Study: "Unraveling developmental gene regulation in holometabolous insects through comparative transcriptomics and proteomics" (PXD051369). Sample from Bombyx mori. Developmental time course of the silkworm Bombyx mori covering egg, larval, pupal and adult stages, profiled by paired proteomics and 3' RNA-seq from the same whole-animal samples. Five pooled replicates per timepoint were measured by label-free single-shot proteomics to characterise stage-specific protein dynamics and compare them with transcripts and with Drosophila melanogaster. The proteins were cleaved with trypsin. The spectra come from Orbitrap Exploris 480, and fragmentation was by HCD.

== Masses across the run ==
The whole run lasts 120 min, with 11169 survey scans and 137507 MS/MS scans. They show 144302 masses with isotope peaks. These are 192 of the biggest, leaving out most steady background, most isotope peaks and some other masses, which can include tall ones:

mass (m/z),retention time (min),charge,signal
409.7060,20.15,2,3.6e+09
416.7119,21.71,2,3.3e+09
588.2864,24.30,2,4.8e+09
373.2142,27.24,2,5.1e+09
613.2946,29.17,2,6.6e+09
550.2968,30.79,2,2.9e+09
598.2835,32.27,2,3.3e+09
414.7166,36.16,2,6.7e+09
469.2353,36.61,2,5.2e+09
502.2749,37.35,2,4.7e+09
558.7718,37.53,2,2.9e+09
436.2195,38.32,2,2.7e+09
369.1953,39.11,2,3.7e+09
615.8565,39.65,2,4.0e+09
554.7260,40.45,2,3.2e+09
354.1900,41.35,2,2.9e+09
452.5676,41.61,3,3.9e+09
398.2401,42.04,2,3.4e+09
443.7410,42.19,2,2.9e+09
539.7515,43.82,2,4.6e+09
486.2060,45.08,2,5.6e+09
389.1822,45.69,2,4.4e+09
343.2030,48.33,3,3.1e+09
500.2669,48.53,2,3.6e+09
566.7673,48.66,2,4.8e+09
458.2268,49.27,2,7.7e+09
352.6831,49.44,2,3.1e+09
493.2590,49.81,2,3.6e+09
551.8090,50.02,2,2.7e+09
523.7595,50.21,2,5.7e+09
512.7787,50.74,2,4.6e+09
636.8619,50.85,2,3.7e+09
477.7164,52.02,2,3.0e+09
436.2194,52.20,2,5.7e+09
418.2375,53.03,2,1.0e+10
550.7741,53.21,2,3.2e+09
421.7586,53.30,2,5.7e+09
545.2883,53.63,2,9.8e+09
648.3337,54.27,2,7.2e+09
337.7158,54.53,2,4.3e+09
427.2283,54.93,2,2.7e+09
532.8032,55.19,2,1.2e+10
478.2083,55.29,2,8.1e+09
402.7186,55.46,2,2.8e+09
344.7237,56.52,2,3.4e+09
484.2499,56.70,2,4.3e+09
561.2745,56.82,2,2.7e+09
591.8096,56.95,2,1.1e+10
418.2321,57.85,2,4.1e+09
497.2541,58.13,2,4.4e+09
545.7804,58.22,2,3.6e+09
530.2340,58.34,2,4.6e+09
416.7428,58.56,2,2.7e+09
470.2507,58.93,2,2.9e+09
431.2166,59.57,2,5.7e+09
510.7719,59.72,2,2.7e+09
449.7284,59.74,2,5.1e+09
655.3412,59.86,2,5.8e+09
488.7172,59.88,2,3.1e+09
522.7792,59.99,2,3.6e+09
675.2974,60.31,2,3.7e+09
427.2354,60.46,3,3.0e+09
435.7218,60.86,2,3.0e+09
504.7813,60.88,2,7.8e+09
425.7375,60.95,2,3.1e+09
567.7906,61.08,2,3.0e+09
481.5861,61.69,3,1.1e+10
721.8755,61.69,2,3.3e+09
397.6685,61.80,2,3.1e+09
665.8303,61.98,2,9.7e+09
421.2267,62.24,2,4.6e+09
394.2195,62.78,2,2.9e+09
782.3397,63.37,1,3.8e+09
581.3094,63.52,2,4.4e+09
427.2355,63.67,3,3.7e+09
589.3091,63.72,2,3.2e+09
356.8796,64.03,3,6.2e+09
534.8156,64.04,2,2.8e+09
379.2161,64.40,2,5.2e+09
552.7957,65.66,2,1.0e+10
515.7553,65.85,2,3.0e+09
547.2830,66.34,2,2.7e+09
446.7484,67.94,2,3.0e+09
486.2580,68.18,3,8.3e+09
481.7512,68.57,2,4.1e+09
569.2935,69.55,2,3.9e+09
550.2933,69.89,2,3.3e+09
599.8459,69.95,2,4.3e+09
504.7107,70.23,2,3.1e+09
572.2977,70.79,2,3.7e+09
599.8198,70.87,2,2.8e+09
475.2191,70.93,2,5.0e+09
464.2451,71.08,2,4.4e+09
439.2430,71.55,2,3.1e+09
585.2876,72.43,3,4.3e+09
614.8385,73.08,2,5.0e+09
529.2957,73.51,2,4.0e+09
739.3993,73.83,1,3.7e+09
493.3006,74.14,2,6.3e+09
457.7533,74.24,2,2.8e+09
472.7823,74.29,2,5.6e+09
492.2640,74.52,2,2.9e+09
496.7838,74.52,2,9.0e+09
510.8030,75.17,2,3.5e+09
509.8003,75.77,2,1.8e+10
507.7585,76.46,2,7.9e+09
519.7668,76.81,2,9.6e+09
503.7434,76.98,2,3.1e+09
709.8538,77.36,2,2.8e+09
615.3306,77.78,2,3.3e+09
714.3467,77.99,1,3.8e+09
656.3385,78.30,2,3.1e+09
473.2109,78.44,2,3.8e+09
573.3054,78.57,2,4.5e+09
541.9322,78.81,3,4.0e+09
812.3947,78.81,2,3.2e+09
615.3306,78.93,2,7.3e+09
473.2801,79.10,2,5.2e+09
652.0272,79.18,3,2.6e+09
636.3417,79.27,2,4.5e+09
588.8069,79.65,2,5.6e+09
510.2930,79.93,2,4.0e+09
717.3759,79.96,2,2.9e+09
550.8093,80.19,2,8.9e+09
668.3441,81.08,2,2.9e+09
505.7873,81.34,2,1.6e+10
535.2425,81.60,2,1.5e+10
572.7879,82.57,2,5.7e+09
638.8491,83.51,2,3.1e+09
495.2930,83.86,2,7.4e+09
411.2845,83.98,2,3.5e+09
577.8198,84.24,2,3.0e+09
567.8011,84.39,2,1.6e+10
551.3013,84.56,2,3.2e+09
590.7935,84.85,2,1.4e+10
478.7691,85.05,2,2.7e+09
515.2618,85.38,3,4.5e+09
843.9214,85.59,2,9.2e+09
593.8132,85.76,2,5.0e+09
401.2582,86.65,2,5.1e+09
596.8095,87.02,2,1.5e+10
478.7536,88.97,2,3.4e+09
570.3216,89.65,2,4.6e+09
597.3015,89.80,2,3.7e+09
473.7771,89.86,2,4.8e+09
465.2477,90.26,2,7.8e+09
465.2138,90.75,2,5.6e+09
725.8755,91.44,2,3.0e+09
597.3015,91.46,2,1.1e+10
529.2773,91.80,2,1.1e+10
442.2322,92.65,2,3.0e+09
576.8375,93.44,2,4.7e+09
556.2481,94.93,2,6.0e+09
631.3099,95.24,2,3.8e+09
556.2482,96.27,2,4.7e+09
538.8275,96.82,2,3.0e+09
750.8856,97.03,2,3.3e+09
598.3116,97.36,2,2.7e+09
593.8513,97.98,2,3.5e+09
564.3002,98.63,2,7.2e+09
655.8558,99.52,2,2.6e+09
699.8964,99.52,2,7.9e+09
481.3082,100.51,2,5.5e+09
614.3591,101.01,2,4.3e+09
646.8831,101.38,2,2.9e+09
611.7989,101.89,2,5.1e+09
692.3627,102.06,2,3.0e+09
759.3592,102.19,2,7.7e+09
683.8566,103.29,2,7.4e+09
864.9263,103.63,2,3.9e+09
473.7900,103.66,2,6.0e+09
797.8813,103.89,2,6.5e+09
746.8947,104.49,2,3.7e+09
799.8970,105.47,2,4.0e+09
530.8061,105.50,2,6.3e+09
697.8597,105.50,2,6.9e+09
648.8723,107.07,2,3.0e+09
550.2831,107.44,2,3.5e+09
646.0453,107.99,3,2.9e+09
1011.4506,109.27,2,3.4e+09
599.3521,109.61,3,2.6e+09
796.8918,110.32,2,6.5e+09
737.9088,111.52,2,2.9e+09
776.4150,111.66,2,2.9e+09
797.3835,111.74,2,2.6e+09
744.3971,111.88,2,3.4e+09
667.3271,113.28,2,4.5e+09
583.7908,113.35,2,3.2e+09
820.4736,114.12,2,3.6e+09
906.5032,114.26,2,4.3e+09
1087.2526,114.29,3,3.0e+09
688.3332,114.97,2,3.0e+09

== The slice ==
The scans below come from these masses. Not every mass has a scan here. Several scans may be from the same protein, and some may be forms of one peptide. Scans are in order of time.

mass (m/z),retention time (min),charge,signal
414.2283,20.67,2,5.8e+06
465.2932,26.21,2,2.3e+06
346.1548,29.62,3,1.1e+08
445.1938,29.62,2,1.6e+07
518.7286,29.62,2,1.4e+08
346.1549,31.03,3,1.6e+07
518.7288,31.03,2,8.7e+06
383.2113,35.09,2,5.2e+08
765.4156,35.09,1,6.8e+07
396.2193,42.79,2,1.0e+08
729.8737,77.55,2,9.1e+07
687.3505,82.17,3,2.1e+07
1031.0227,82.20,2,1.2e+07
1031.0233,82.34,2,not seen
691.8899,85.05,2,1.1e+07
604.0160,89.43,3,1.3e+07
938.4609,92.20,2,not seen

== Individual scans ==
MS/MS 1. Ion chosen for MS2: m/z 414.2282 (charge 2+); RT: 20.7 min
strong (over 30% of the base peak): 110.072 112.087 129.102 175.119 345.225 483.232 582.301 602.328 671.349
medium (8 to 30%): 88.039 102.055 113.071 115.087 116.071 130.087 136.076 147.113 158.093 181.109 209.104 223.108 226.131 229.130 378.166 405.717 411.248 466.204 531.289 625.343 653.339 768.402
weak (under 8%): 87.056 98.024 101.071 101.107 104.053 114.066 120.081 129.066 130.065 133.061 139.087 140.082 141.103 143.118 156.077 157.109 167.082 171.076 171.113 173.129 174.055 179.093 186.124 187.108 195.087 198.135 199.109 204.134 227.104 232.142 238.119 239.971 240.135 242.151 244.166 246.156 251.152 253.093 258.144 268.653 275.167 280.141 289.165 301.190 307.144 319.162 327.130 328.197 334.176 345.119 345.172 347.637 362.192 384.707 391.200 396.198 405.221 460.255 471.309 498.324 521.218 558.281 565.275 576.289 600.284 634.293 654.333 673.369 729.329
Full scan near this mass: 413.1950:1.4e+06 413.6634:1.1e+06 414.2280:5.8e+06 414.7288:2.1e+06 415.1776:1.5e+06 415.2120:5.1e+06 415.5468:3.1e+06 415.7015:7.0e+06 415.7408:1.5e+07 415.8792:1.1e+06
Peak labels: no ion series assigned
Proposed sequence: no confident match

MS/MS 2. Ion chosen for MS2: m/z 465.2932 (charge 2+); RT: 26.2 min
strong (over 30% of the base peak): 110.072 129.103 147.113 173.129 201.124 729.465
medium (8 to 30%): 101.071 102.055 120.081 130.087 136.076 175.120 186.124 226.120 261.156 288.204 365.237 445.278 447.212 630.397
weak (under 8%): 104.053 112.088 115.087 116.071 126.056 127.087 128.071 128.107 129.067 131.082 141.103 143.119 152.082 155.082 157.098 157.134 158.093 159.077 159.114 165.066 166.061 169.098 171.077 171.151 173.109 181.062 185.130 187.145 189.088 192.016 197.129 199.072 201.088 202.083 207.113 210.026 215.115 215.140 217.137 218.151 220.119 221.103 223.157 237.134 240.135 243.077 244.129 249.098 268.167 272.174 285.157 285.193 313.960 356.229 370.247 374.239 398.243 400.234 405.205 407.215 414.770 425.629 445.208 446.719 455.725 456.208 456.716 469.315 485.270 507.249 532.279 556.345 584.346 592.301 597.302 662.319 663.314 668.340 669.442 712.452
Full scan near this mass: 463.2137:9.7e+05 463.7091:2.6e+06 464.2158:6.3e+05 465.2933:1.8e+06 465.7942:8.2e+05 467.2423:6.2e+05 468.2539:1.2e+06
Peak labels: 173.129 a2, 129.103 y1-H2O, 729.465 y6, 147.113 y1, 201.124 b2, 130.087 y1-NH3, 630.397 y5, 445.278 y4, 365.237 y6++, 261.156 y2, 356.229 y3-H2O, 556.345 b5, 469.315 VK(+57.02)AI internal, 414.770 y7++, 374.239 y3, 244.129 y2-NH3, 370.247 K(+57.02)AI internal
Proposed sequence: TVVK(+57.02)AINK
Est. probability: 90%

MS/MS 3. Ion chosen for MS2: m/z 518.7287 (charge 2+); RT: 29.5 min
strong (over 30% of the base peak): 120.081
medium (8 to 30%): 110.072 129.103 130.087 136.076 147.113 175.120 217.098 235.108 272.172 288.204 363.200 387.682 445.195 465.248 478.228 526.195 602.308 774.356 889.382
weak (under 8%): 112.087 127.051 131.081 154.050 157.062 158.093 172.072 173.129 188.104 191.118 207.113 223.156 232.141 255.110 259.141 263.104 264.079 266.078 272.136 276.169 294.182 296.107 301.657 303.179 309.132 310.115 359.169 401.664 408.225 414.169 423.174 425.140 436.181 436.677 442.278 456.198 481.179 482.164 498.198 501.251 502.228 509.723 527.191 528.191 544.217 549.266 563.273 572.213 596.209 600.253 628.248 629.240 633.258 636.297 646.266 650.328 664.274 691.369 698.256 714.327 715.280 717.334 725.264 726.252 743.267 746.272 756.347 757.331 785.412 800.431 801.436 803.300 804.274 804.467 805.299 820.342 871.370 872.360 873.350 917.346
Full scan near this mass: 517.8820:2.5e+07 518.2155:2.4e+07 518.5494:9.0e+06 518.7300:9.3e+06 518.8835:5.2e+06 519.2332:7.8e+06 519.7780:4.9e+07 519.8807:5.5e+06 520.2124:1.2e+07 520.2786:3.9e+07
Peak labels: 120.081 immonium F, 129.103 y1-H2O, 147.113 y1, 889.382 y8, 235.108 a2, 110.072 immonium H, 774.356 y7, 602.308 y5, 130.087 y1-NH3, 465.248 y4, 387.682 y7++, 445.195 y8++, 263.104 b2, 301.657 y5++, 872.360 y8-NH3, 294.182 y2, 629.240 b6, 871.370 y8-H2O, 572.213 b5, 544.217 a5, 310.115 GDH internal, 408.225 y3, 717.334 y6, 456.198 HGNF internal, 757.331 y7-NH3, 425.140 DGDH internal, 756.347 y7-H2O, 725.264 b7-H2O, 172.072 GN internal, 509.723 parent-H2O++, 359.169 y6++, 726.252 b7-NH3, 309.132 HGN internal
Proposed sequence: FDGDHGNFK
Est. probability: 99%

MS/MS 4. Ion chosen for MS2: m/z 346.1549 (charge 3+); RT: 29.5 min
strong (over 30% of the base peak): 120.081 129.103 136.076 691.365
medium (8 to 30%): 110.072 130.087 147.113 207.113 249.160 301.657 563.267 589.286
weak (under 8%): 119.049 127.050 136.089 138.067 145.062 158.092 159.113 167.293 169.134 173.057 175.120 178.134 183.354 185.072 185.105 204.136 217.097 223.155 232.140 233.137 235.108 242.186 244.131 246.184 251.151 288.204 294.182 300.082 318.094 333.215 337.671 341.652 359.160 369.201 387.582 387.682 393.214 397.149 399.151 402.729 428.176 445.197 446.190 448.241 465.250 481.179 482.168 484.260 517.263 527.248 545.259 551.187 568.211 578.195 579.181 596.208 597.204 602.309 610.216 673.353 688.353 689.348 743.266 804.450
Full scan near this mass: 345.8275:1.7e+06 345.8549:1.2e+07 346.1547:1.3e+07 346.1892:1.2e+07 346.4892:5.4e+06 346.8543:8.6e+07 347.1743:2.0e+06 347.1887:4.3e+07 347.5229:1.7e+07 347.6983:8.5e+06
The same neutral mass as scan 3, at another charge and at about the same time. Recurring here: that scan's y1, y2, y4, y5, y5++, y7++ and y8++.
Peak labels: 120.081 immonium F, 129.103 y1-H2O, 110.072 immonium H, 147.113 y1, 130.087 y1-NH3, 301.657 y5++, 387.682 y7++, 465.250 y4, 235.108 a2, 445.197 y8++, 294.182 y2, 602.309 y5, 743.266 b7
Proposed sequence: FDGDHGNFK
Est. probability: 99%
Likely interfering peptide: AYIKDDSVK (3+, m/z 346.85): 246.184 y2, 333.215 y3, 448.241 y4, 563.267 y5, 691.365 y6, 804.450 y7

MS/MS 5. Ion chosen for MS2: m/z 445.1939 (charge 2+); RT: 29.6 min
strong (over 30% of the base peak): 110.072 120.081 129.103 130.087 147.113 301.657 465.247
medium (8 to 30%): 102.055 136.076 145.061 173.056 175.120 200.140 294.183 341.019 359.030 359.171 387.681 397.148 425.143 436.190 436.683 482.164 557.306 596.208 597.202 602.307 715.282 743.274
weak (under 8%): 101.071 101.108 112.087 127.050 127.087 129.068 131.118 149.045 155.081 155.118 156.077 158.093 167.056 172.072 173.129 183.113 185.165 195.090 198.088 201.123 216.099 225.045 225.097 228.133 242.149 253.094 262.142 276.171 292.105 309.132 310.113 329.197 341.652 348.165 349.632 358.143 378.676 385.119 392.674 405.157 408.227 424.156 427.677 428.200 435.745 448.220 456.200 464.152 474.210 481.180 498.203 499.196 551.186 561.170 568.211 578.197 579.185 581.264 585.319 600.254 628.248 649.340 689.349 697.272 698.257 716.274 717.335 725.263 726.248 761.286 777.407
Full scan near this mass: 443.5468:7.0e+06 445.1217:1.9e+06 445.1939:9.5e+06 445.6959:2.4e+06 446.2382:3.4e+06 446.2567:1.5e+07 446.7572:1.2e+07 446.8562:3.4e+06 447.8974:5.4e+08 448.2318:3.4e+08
Against scan 3, the neutral mass is about 147.07 Da lighter. The two peak together, so the shorter may have broken off the longer in the ion source. Shared peaks include scan 3's y2, y3, y4, y5, y5++, y6, y6++ and y7++. Moved by the same mass: scan 3's b5 to 425.143 (b4 here), b6 to 482.164 (b5 here).
Peak labels: 129.103 y1-H2O, 110.072 immonium H, 147.113 y1, 120.081 immonium F, 130.087 y1-NH3, 301.657 y5++, 465.247 y4, 596.208 b6, 387.681 y7++, 602.307 y5, 173.056 b2, 294.183 y2, 482.164 b5, 145.061 a2, 425.143 b4, 743.274 b7, 397.148 a4, 359.171 y6++, 715.282 a7, 436.683 parent-NH3++, 436.190 parent-H2O++, 568.211 a6, 579.185 b6-NH3, 578.197 b6-H2O, 378.676 y7-H2O++, 253.094 DH internal, 309.132 HGN internal, 456.200 HGNF internal, 172.072 GN internal, 310.113 GDH internal, 408.227 y3, 195.090 HG internal, 725.263 b7-H2O, 717.335 y6, 726.248 b7-NH3, 101.108 immonium K, 225.097 DH-CO internal, 276.171 y2-H2O, 464.152 b5-H2O, 424.156 DHGN internal, 448.220 y4-NH3
Proposed sequence: DGDHGNFK
Est. probability: 99%

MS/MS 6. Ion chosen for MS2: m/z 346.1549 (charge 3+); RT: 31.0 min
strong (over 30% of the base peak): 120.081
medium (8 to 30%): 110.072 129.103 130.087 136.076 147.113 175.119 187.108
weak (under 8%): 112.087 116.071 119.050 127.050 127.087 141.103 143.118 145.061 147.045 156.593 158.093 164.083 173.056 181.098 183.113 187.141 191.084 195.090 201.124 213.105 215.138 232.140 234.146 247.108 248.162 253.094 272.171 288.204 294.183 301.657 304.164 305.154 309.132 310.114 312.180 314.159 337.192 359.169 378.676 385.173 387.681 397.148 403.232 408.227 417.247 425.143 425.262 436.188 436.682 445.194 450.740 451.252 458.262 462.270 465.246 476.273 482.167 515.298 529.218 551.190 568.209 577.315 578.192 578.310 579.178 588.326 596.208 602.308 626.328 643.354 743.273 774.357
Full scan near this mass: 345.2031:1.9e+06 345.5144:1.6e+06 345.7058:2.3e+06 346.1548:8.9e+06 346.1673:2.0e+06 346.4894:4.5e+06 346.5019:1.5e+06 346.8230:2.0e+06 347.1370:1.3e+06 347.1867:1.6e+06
Same precursor as scan 4. Recurring here: scan 4's b7, y1, y2, y4, y5, y5++, y7++ and y8++.
Peak labels: 120.081 immonium F, 129.103 y1-H2O, 110.072 immonium H, 147.113 y1, 130.087 y1-NH3, 387.681 y7++, 465.246 y4, 301.657 y5++, 445.194 y8++, 436.682 y8-NH3++, 173.056 DG internal, 294.183 y2, 602.308 y5, 145.061 DG-CO internal, 743.273 b7, 425.143 DGDH internal, 436.188 y8-H2O++, 359.169 y6++, 310.114 GDH internal, 774.357 y7, 378.676 y7-H2O++, 309.132 HGN internal, 408.227 y3, 195.090 HG internal, 253.094 DH internal
Proposed sequence: FDGDHGNFK
Est. probability: 99%

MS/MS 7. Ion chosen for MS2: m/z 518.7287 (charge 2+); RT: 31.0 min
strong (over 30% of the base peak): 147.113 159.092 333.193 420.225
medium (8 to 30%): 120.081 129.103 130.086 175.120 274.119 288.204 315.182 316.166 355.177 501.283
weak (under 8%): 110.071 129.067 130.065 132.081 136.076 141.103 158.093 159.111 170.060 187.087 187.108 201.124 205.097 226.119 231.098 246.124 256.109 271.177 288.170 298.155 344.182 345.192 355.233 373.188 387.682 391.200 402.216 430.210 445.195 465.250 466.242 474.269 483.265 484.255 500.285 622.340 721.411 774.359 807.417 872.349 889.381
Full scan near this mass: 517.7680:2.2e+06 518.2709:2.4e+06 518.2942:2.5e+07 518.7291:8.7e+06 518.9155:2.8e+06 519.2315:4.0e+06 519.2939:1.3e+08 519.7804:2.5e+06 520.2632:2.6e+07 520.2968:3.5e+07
Same precursor as scan 3, but 2 min later. Recurring here: that scan's y1, y4, y7, y7++, y8 and y8++.
Peak labels: 147.113 y1, 129.103 y1-H2O, 120.081 immonium F, 130.086 y1-NH3, 445.195 y8++, 110.071 immonium H, 889.381 y8, 774.359 y7, 387.682 y7++, 465.250 y4, 391.200 y3-NH3, 872.349 b8-H2O
Proposed sequence: FDGDHGNFK
Est. probability: 90%

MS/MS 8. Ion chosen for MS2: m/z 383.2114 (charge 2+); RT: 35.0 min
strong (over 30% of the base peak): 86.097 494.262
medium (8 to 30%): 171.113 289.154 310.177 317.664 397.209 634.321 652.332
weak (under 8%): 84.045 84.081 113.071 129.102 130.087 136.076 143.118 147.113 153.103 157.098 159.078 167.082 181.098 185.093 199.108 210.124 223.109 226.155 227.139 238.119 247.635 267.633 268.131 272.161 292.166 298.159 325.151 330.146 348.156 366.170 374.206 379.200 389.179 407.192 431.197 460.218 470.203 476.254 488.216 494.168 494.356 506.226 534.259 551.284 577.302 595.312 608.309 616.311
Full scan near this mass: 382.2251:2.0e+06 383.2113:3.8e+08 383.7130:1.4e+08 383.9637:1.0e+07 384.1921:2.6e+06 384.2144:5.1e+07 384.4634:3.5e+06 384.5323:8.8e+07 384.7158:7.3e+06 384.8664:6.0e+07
Peak labels: 86.097 immonium L/I, 494.262 y4, 652.332 y6, 634.321 y6-H2O, 171.113 b2, 310.177 y2, 317.664 y6-H2O++, 397.209 y3, 289.154 y5-H2O++, 147.113 y1, 129.102 y1-H2O, 247.635 y4++, 595.312 y5, 143.118 a2, 136.076 immonium Y, 330.146 PSY-H2O internal, 185.093 PS internal, 130.087 y1-NH3, 476.254 y4-H2O, 84.081 immonium K-NH3, 348.156 PSY internal, 159.078 GT internal, 272.161 b3, 167.082 PS-H2O internal, 577.302 y5-H2O, 379.200 y3-H2O, 199.108 TP internal, 374.206 parent-H2O++, 298.159 y5++, 181.098 TP-H2O internal, 157.098 PS-CO internal, 292.166 y2-H2O, 153.103 b2-H2O
Proposed sequence: LGTPSYK
Est. probability: 99%

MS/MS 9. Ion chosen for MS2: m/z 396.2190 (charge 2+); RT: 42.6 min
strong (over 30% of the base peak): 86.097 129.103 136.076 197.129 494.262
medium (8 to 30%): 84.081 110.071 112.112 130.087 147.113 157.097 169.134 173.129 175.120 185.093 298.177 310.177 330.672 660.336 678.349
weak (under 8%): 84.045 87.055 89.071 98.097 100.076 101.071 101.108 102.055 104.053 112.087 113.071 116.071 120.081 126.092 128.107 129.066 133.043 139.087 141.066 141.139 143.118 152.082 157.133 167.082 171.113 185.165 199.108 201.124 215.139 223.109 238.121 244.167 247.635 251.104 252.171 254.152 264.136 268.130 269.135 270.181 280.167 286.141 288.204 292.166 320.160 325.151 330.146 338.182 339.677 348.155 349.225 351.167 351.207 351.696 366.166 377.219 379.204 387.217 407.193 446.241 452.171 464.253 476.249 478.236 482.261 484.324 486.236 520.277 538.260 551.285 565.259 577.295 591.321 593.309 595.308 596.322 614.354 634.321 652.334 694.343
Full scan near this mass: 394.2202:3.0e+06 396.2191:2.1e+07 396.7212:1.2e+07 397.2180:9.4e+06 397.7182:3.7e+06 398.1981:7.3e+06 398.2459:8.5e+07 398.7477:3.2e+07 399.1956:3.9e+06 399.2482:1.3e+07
Compared with scan 8, the neutral mass is about 26.02 Da heavier. The peaks in common include that scan's y1, y2, y4, y4++, y5 and y6. Moved by the same mass: scan 8's b2 to 197.129, b3 to 298.177.
Peak labels: 86.097 immonium L/I, 494.262 y4, 197.129 b2, 129.103 y1-H2O, 136.076 immonium Y, 84.081 immonium K-NH3, 147.113 y1, 130.087 y1-NH3, 169.134 a2, 185.093 PS internal, 157.097 PS-CO internal, 310.177 y2, 112.112 a1, 298.177 b3, 595.308 y5, 330.146 PSY-H2O internal, 167.082 PS-H2O internal, 464.253 b5-H2O, 476.249 y4-H2O, 348.155 PSY internal, 247.635 y4++, 387.217 parent-H2O++, 652.334 y6, 577.295 y5-H2O, 292.166 y2-H2O, 377.219 b4-H2O, 199.108 TP internal, 268.130 TPS-H2O internal, 223.109 SY-CO internal, 270.181 a3, 634.321 y6-H2O, 101.108 immonium K, 286.141 TPS internal, 482.261 b5, 280.167 b3-H2O, 171.113 TP-CO internal, 251.104 SY internal
Proposed sequence: (+26.02)-LGTPSYK
Est. probability: 65%

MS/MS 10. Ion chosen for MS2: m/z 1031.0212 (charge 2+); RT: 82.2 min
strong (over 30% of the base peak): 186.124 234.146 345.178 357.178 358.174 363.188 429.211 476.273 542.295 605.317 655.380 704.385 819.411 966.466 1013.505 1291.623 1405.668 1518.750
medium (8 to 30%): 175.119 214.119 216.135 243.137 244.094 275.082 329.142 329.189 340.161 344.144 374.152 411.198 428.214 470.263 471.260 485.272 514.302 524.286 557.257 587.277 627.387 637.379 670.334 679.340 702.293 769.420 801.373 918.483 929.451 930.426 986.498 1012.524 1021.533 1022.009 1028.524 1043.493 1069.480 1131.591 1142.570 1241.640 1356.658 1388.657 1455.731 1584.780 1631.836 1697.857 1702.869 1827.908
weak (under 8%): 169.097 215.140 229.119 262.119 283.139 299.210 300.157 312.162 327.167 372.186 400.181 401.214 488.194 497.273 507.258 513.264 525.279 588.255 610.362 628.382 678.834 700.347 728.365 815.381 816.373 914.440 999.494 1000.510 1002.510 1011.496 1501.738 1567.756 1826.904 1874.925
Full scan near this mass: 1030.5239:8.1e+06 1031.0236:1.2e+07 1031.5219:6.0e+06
Peak labels: 1405.668 y12, 234.146 y2, 542.295 b6, 655.380 b7, 1518.750 y13, 605.317 y5, 476.273 y4, 819.411 y7, 363.188 y3, 345.178 y3-H2O, 358.174 b4, 704.385 y6, 1291.623 y11, 357.178 GDAL internal, 186.124 b2, 429.211 b5, 514.302 a6, 244.094 GDA internal, 1131.591 y10, 627.387 a7, 1584.780 b15, 1356.658 b13, 1028.524 b10, 1022.009 parent-NH3++, 1631.836 y14, 769.420 b8, 918.483 y8, 524.286 b6-H2O, 1241.640 b12, 216.135 y2-H2O, 1455.731 b14, 929.451 b9, 1142.570 b11, 1702.869 y15, 275.082 NC(+57.02) internal, 1827.908 b17 M+1, 411.198 b5-H2O, 344.144 DVE internal, 374.152 NC(+57.02)V internal, 679.340 b13++ M+1, 428.214 VNVD internal, 243.137 EI internal, 1697.857 b16, 340.161 b4-H2O, 214.119 VN internal, 488.194 NC(+57.02)VN internal, 372.186 KGDA internal, 1874.925 y17, 678.834 b13++, 401.214 a5, 1826.904 b17, 215.140 EI-CO internal, 1011.496 b10-NH3, 169.097 b2-NH3, 728.365 b14++, 229.119 VE internal, 300.157 DAL internal, 1501.738 y13-NH3, 1567.756 b15-NH3
Proposed sequence: GKGDALINC(+57.02)VNVDVEIESK via the M+1 peak
Est. probability: 99%

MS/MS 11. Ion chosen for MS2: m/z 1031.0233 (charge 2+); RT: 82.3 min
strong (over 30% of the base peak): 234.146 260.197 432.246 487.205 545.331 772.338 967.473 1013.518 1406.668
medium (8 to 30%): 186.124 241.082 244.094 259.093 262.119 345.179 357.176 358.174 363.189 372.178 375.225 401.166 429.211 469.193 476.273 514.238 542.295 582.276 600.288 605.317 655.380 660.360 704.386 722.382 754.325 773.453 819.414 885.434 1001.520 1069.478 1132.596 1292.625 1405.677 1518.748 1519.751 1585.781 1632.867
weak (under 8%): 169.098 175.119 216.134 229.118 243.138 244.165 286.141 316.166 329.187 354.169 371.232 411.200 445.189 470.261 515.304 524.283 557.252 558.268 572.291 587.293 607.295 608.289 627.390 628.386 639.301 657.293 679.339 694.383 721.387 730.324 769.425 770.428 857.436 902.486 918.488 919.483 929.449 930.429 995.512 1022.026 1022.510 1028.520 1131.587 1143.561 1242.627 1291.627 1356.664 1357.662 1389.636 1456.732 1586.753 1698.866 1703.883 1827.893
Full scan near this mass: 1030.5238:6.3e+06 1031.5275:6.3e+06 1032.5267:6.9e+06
Peak labels: 1406.668 y12, 234.146 y2, 542.295 b6, 1519.751 y13, 655.380 b7, 363.189 y3, 605.317 y5, 476.273 y4, 358.174 b4, 345.179 y3-H2O, 186.124 b2, 819.414 y7, 372.178 EIE internal, 1292.625 y11, 429.211 b5, 704.386 y6, 244.094 GDA internal, 1132.596 y10, 1585.781 b15, 1242.627 b12, 1022.510 parent-NH3++, 1357.662 b13, 1456.732 b14, 169.098 b2-NH3, 627.390 a7, 354.169 EIE-H2O internal, 1022.026 parent-H2O++, 1028.520 b10, 918.488 y8, 1698.866 b16, 1389.636 y12-NH3, 679.339 b13++, 929.449 b9, 216.134 y2-H2O, 1703.883 y15, 1143.561 b11, 411.200 b5-H2O, 1827.893 b17, 524.283 b6-H2O, 769.425 b8, 558.268 y10-NH3++, 572.291 b11++
Proposed sequence: GKGDALINC(+57.02)VN(+0.98)VDVEIESK
Est. probability: 90%

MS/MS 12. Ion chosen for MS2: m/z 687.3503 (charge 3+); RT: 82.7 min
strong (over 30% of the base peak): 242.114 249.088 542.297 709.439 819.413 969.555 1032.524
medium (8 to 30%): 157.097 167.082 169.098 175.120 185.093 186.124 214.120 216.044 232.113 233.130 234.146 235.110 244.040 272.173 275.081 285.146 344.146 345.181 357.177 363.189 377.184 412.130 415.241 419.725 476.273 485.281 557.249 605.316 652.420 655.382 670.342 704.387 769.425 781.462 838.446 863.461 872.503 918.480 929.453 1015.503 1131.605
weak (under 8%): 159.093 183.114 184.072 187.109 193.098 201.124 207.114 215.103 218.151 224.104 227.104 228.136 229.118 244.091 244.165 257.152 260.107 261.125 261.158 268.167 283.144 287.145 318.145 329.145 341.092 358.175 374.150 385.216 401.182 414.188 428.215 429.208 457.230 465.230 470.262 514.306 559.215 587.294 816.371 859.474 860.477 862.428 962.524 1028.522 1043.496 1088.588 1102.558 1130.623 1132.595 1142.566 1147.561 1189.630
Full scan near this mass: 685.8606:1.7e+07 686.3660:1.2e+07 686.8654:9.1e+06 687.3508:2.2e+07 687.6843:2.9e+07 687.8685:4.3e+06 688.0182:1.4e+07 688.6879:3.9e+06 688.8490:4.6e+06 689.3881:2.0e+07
Compared with scan 11, this peptide measures about 1.00 Da lighter. Shared peaks include that scan's b10, y2, y3, y4, y5, y6, y7 and y8. Shifted by that mass: that scan's b11 to 1142.566, y10 to 1131.605.
Peak labels: 819.413 y7, 1032.524 y9, 542.297 b6, 655.382 b7, 186.124 b2, 918.480 y8, 234.146 y2, 929.453 b9, 476.273 y4, 704.387 y6, 605.316 y5, 769.425 b8, 363.189 y3, 1131.605 y10, 344.146 DVE internal, 169.098 b2-NH3, 345.181 y3-H2O, 1015.503 y9-NH3, 357.177 GDAL internal, 374.150 NC(+57.02)V internal, 465.230 b9++, 429.208 b5, 1142.566 b11, 358.175 b4, 1028.522 b10, 329.145 NVD internal, 457.230 DVEI internal, 428.215 VNVD internal, 385.216 b8++
Proposed sequence: GKGDALINC(+57.02)VNVDVEIESK
Est. probability: 99%

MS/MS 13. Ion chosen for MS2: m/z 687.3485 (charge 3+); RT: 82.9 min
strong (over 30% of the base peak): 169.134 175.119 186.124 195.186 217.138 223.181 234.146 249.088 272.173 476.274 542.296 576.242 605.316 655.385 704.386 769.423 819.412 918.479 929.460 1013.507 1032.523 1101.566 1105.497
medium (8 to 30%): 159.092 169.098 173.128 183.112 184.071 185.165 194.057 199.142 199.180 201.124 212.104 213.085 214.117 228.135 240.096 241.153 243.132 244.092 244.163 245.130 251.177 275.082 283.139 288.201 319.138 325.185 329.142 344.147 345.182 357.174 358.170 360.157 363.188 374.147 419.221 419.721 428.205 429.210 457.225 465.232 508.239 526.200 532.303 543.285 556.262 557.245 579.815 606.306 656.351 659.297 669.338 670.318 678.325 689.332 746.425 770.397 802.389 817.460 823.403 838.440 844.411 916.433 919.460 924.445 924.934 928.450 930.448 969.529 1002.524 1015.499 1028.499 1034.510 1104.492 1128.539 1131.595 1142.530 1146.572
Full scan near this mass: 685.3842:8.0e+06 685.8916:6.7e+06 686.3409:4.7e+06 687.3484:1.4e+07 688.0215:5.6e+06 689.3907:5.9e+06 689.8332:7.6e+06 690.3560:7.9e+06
The same precursor as scan 12 and at about the same time. The peaks in common include that scan's y3, y4, y5, y6, y7, y8, y9 and y10.
Peak labels: 1032.523 y9, 819.412 y7, 542.296 b6, 655.385 b7, 918.479 y8, 234.146 y2, 186.124 b2, 704.386 y6, 605.316 y5, 929.460 b9, 476.274 y4, 769.423 b8, 363.188 y3, 429.210 b5, 344.147 DVE internal, 1131.595 y10, 345.182 y3-H2O, 1015.499 y9-NH3, 169.098 b2-NH3, 465.232 b9++, 670.318 b13-NH3++, 358.170 b4, 802.389 y7-NH3, 244.092 GDA internal
Proposed sequence: GKGDALINC(+57.02)VNVDVEIESK
Est. probability: 99%

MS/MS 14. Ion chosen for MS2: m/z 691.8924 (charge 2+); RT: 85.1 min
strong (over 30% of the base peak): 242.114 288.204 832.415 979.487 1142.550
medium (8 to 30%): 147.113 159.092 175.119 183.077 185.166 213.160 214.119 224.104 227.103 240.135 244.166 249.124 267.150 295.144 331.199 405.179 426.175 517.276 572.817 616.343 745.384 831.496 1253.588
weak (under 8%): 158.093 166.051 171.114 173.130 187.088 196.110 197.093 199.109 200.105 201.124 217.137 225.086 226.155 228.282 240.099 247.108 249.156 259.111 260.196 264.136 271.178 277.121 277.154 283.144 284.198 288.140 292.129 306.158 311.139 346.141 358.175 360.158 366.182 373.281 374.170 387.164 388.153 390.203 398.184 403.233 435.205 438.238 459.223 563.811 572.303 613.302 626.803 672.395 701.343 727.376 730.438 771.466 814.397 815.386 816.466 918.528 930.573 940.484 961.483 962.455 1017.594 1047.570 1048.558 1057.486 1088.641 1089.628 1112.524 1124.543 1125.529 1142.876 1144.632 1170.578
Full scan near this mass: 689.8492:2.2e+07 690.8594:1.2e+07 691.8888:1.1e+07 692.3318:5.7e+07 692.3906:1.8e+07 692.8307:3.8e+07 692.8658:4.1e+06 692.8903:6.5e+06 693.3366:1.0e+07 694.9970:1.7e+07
Peak labels: 267.150 a2, 295.144 b2, 831.496 y7, 147.113 y1, 1088.641 y10, 1017.594 y9, 366.182 b3, 260.196 y2, 435.205 b4-H2O, 373.281 y3
Proposed sequence: FFASVTTQQIIK
Est. probability: 90%

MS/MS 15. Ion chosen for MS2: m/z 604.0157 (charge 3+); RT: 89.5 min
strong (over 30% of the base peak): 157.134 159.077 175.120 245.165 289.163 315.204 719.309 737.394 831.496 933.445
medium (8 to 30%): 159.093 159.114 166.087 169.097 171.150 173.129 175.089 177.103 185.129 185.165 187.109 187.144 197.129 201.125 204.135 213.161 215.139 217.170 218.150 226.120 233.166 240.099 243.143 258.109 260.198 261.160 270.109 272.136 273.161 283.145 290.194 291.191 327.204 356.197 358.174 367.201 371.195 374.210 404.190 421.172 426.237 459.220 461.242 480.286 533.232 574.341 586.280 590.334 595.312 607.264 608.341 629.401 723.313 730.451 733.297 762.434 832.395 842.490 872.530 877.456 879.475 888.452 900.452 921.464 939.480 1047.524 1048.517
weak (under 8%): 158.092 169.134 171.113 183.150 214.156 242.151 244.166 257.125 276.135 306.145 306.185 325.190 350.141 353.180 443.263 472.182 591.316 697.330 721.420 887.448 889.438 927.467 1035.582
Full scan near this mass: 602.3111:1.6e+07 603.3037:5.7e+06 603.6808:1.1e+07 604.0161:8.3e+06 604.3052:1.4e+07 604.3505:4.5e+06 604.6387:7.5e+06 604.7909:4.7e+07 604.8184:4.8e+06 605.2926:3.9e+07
Peak labels: 315.204 y5++, 831.496 y7, 157.134 a2, 730.451 y6, 187.144 y3++, 260.198 y2, 185.129 b2, 574.341 b5, 879.475 b8, 629.401 y5
Proposed sequence: AINKFFASVTTQQIIK via the M+1 peak
Est. probability: 99%

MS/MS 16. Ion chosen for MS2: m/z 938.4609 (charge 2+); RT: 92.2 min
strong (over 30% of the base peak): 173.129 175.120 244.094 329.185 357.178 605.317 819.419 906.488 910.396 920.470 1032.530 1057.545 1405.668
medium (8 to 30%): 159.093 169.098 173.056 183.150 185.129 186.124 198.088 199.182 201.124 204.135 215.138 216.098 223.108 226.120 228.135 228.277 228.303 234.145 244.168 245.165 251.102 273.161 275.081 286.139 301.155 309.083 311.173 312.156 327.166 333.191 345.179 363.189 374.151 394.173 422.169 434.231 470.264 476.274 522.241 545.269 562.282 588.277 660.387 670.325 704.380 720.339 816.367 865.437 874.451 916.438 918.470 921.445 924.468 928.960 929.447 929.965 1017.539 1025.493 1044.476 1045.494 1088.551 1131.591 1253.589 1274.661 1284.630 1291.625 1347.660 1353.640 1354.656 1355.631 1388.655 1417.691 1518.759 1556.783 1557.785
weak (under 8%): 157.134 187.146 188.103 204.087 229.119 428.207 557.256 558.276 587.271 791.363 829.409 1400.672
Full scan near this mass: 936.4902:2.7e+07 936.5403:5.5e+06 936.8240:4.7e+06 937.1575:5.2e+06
Peak labels: 244.094 b3, 357.178 b4, 1405.668 y12, 1032.530 y9, 329.185 a4, 819.419 y7, 605.317 y5, 929.447 parent-NH3++, 216.098 a3, 1291.625 y11, 363.189 y3, 918.470 y8, 1131.591 y10, 345.179 y3-H2O, 1518.759 y13, 476.274 y4, 704.380 y6, 234.145 y2, 928.960 parent-H2O++, 470.264 b5, 1388.655 y12-NH3, 1253.589 b12-NH3, 374.151 NC(+57.02)V internal, 173.056 b2
Proposed sequence: GDALINC(+57.02)VNVDVEIESK via the M+1 peak
Est. probability: 99%

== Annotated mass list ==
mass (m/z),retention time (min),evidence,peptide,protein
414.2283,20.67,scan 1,unknown,-
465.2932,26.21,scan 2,TVVK(+57.02)AINK,Juvenile hormone binding protein (Q402D4)
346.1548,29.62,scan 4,FDGDHGNFK,Juvenile hormone binding protein (Q402D4)
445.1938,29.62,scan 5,DGDHGNFK,Juvenile hormone binding protein (Q402D4)
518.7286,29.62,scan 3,FDGDHGNFK,Juvenile hormone binding protein (Q402D4)
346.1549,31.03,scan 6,FDGDHGNFK,Juvenile hormone binding protein (Q402D4)
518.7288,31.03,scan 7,FDGDHGNFK,Juvenile hormone binding protein (Q402D4)
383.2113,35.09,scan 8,LGTPSYK,Juvenile hormone binding protein (Q402D4)
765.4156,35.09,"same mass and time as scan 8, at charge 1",LGTPSYK,Juvenile hormone binding protein (Q402D4)
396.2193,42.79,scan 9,(+26.02)-LGTPSYK (uncertain),"Juvenile hormone binding protein (Q402D4), if the peptide is right"
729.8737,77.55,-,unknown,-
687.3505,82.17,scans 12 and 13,GKGDALINC(+57.02)VNVDVEIESK,Juvenile hormone binding protein (Q402D4)
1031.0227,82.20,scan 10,GKGDALINC(+57.02)VNVDVEIESK via the M+1 peak,Juvenile hormone binding protein (Q402D4)
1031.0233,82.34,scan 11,GKGDALINC(+57.02)VN(+0.98)VDVEIESK,Juvenile hormone binding protein (Q402D4)
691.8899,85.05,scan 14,FFASVTTQQIIK,Juvenile hormone binding protein (Q402D4)
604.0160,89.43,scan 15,AINKFFASVTTQQIIK via the M+1 peak,Juvenile hormone binding protein (Q402D4)
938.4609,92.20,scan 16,GDALINC(+57.02)VNVDVEIESK via the M+1 peak,Juvenile hormone binding protein (Q402D4)

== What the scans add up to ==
- Scans 2, 3, 4, 5, 6, 7, 8, 10, 11, 12, 13, 14, 15 and 16: 8 peptides of Juvenile hormone binding protein (brP2095, Q402D4). These scans cover residues 103-111, 137-155, 170-176 and 226-245 of its 249 residues. Scan 9 may belong here too.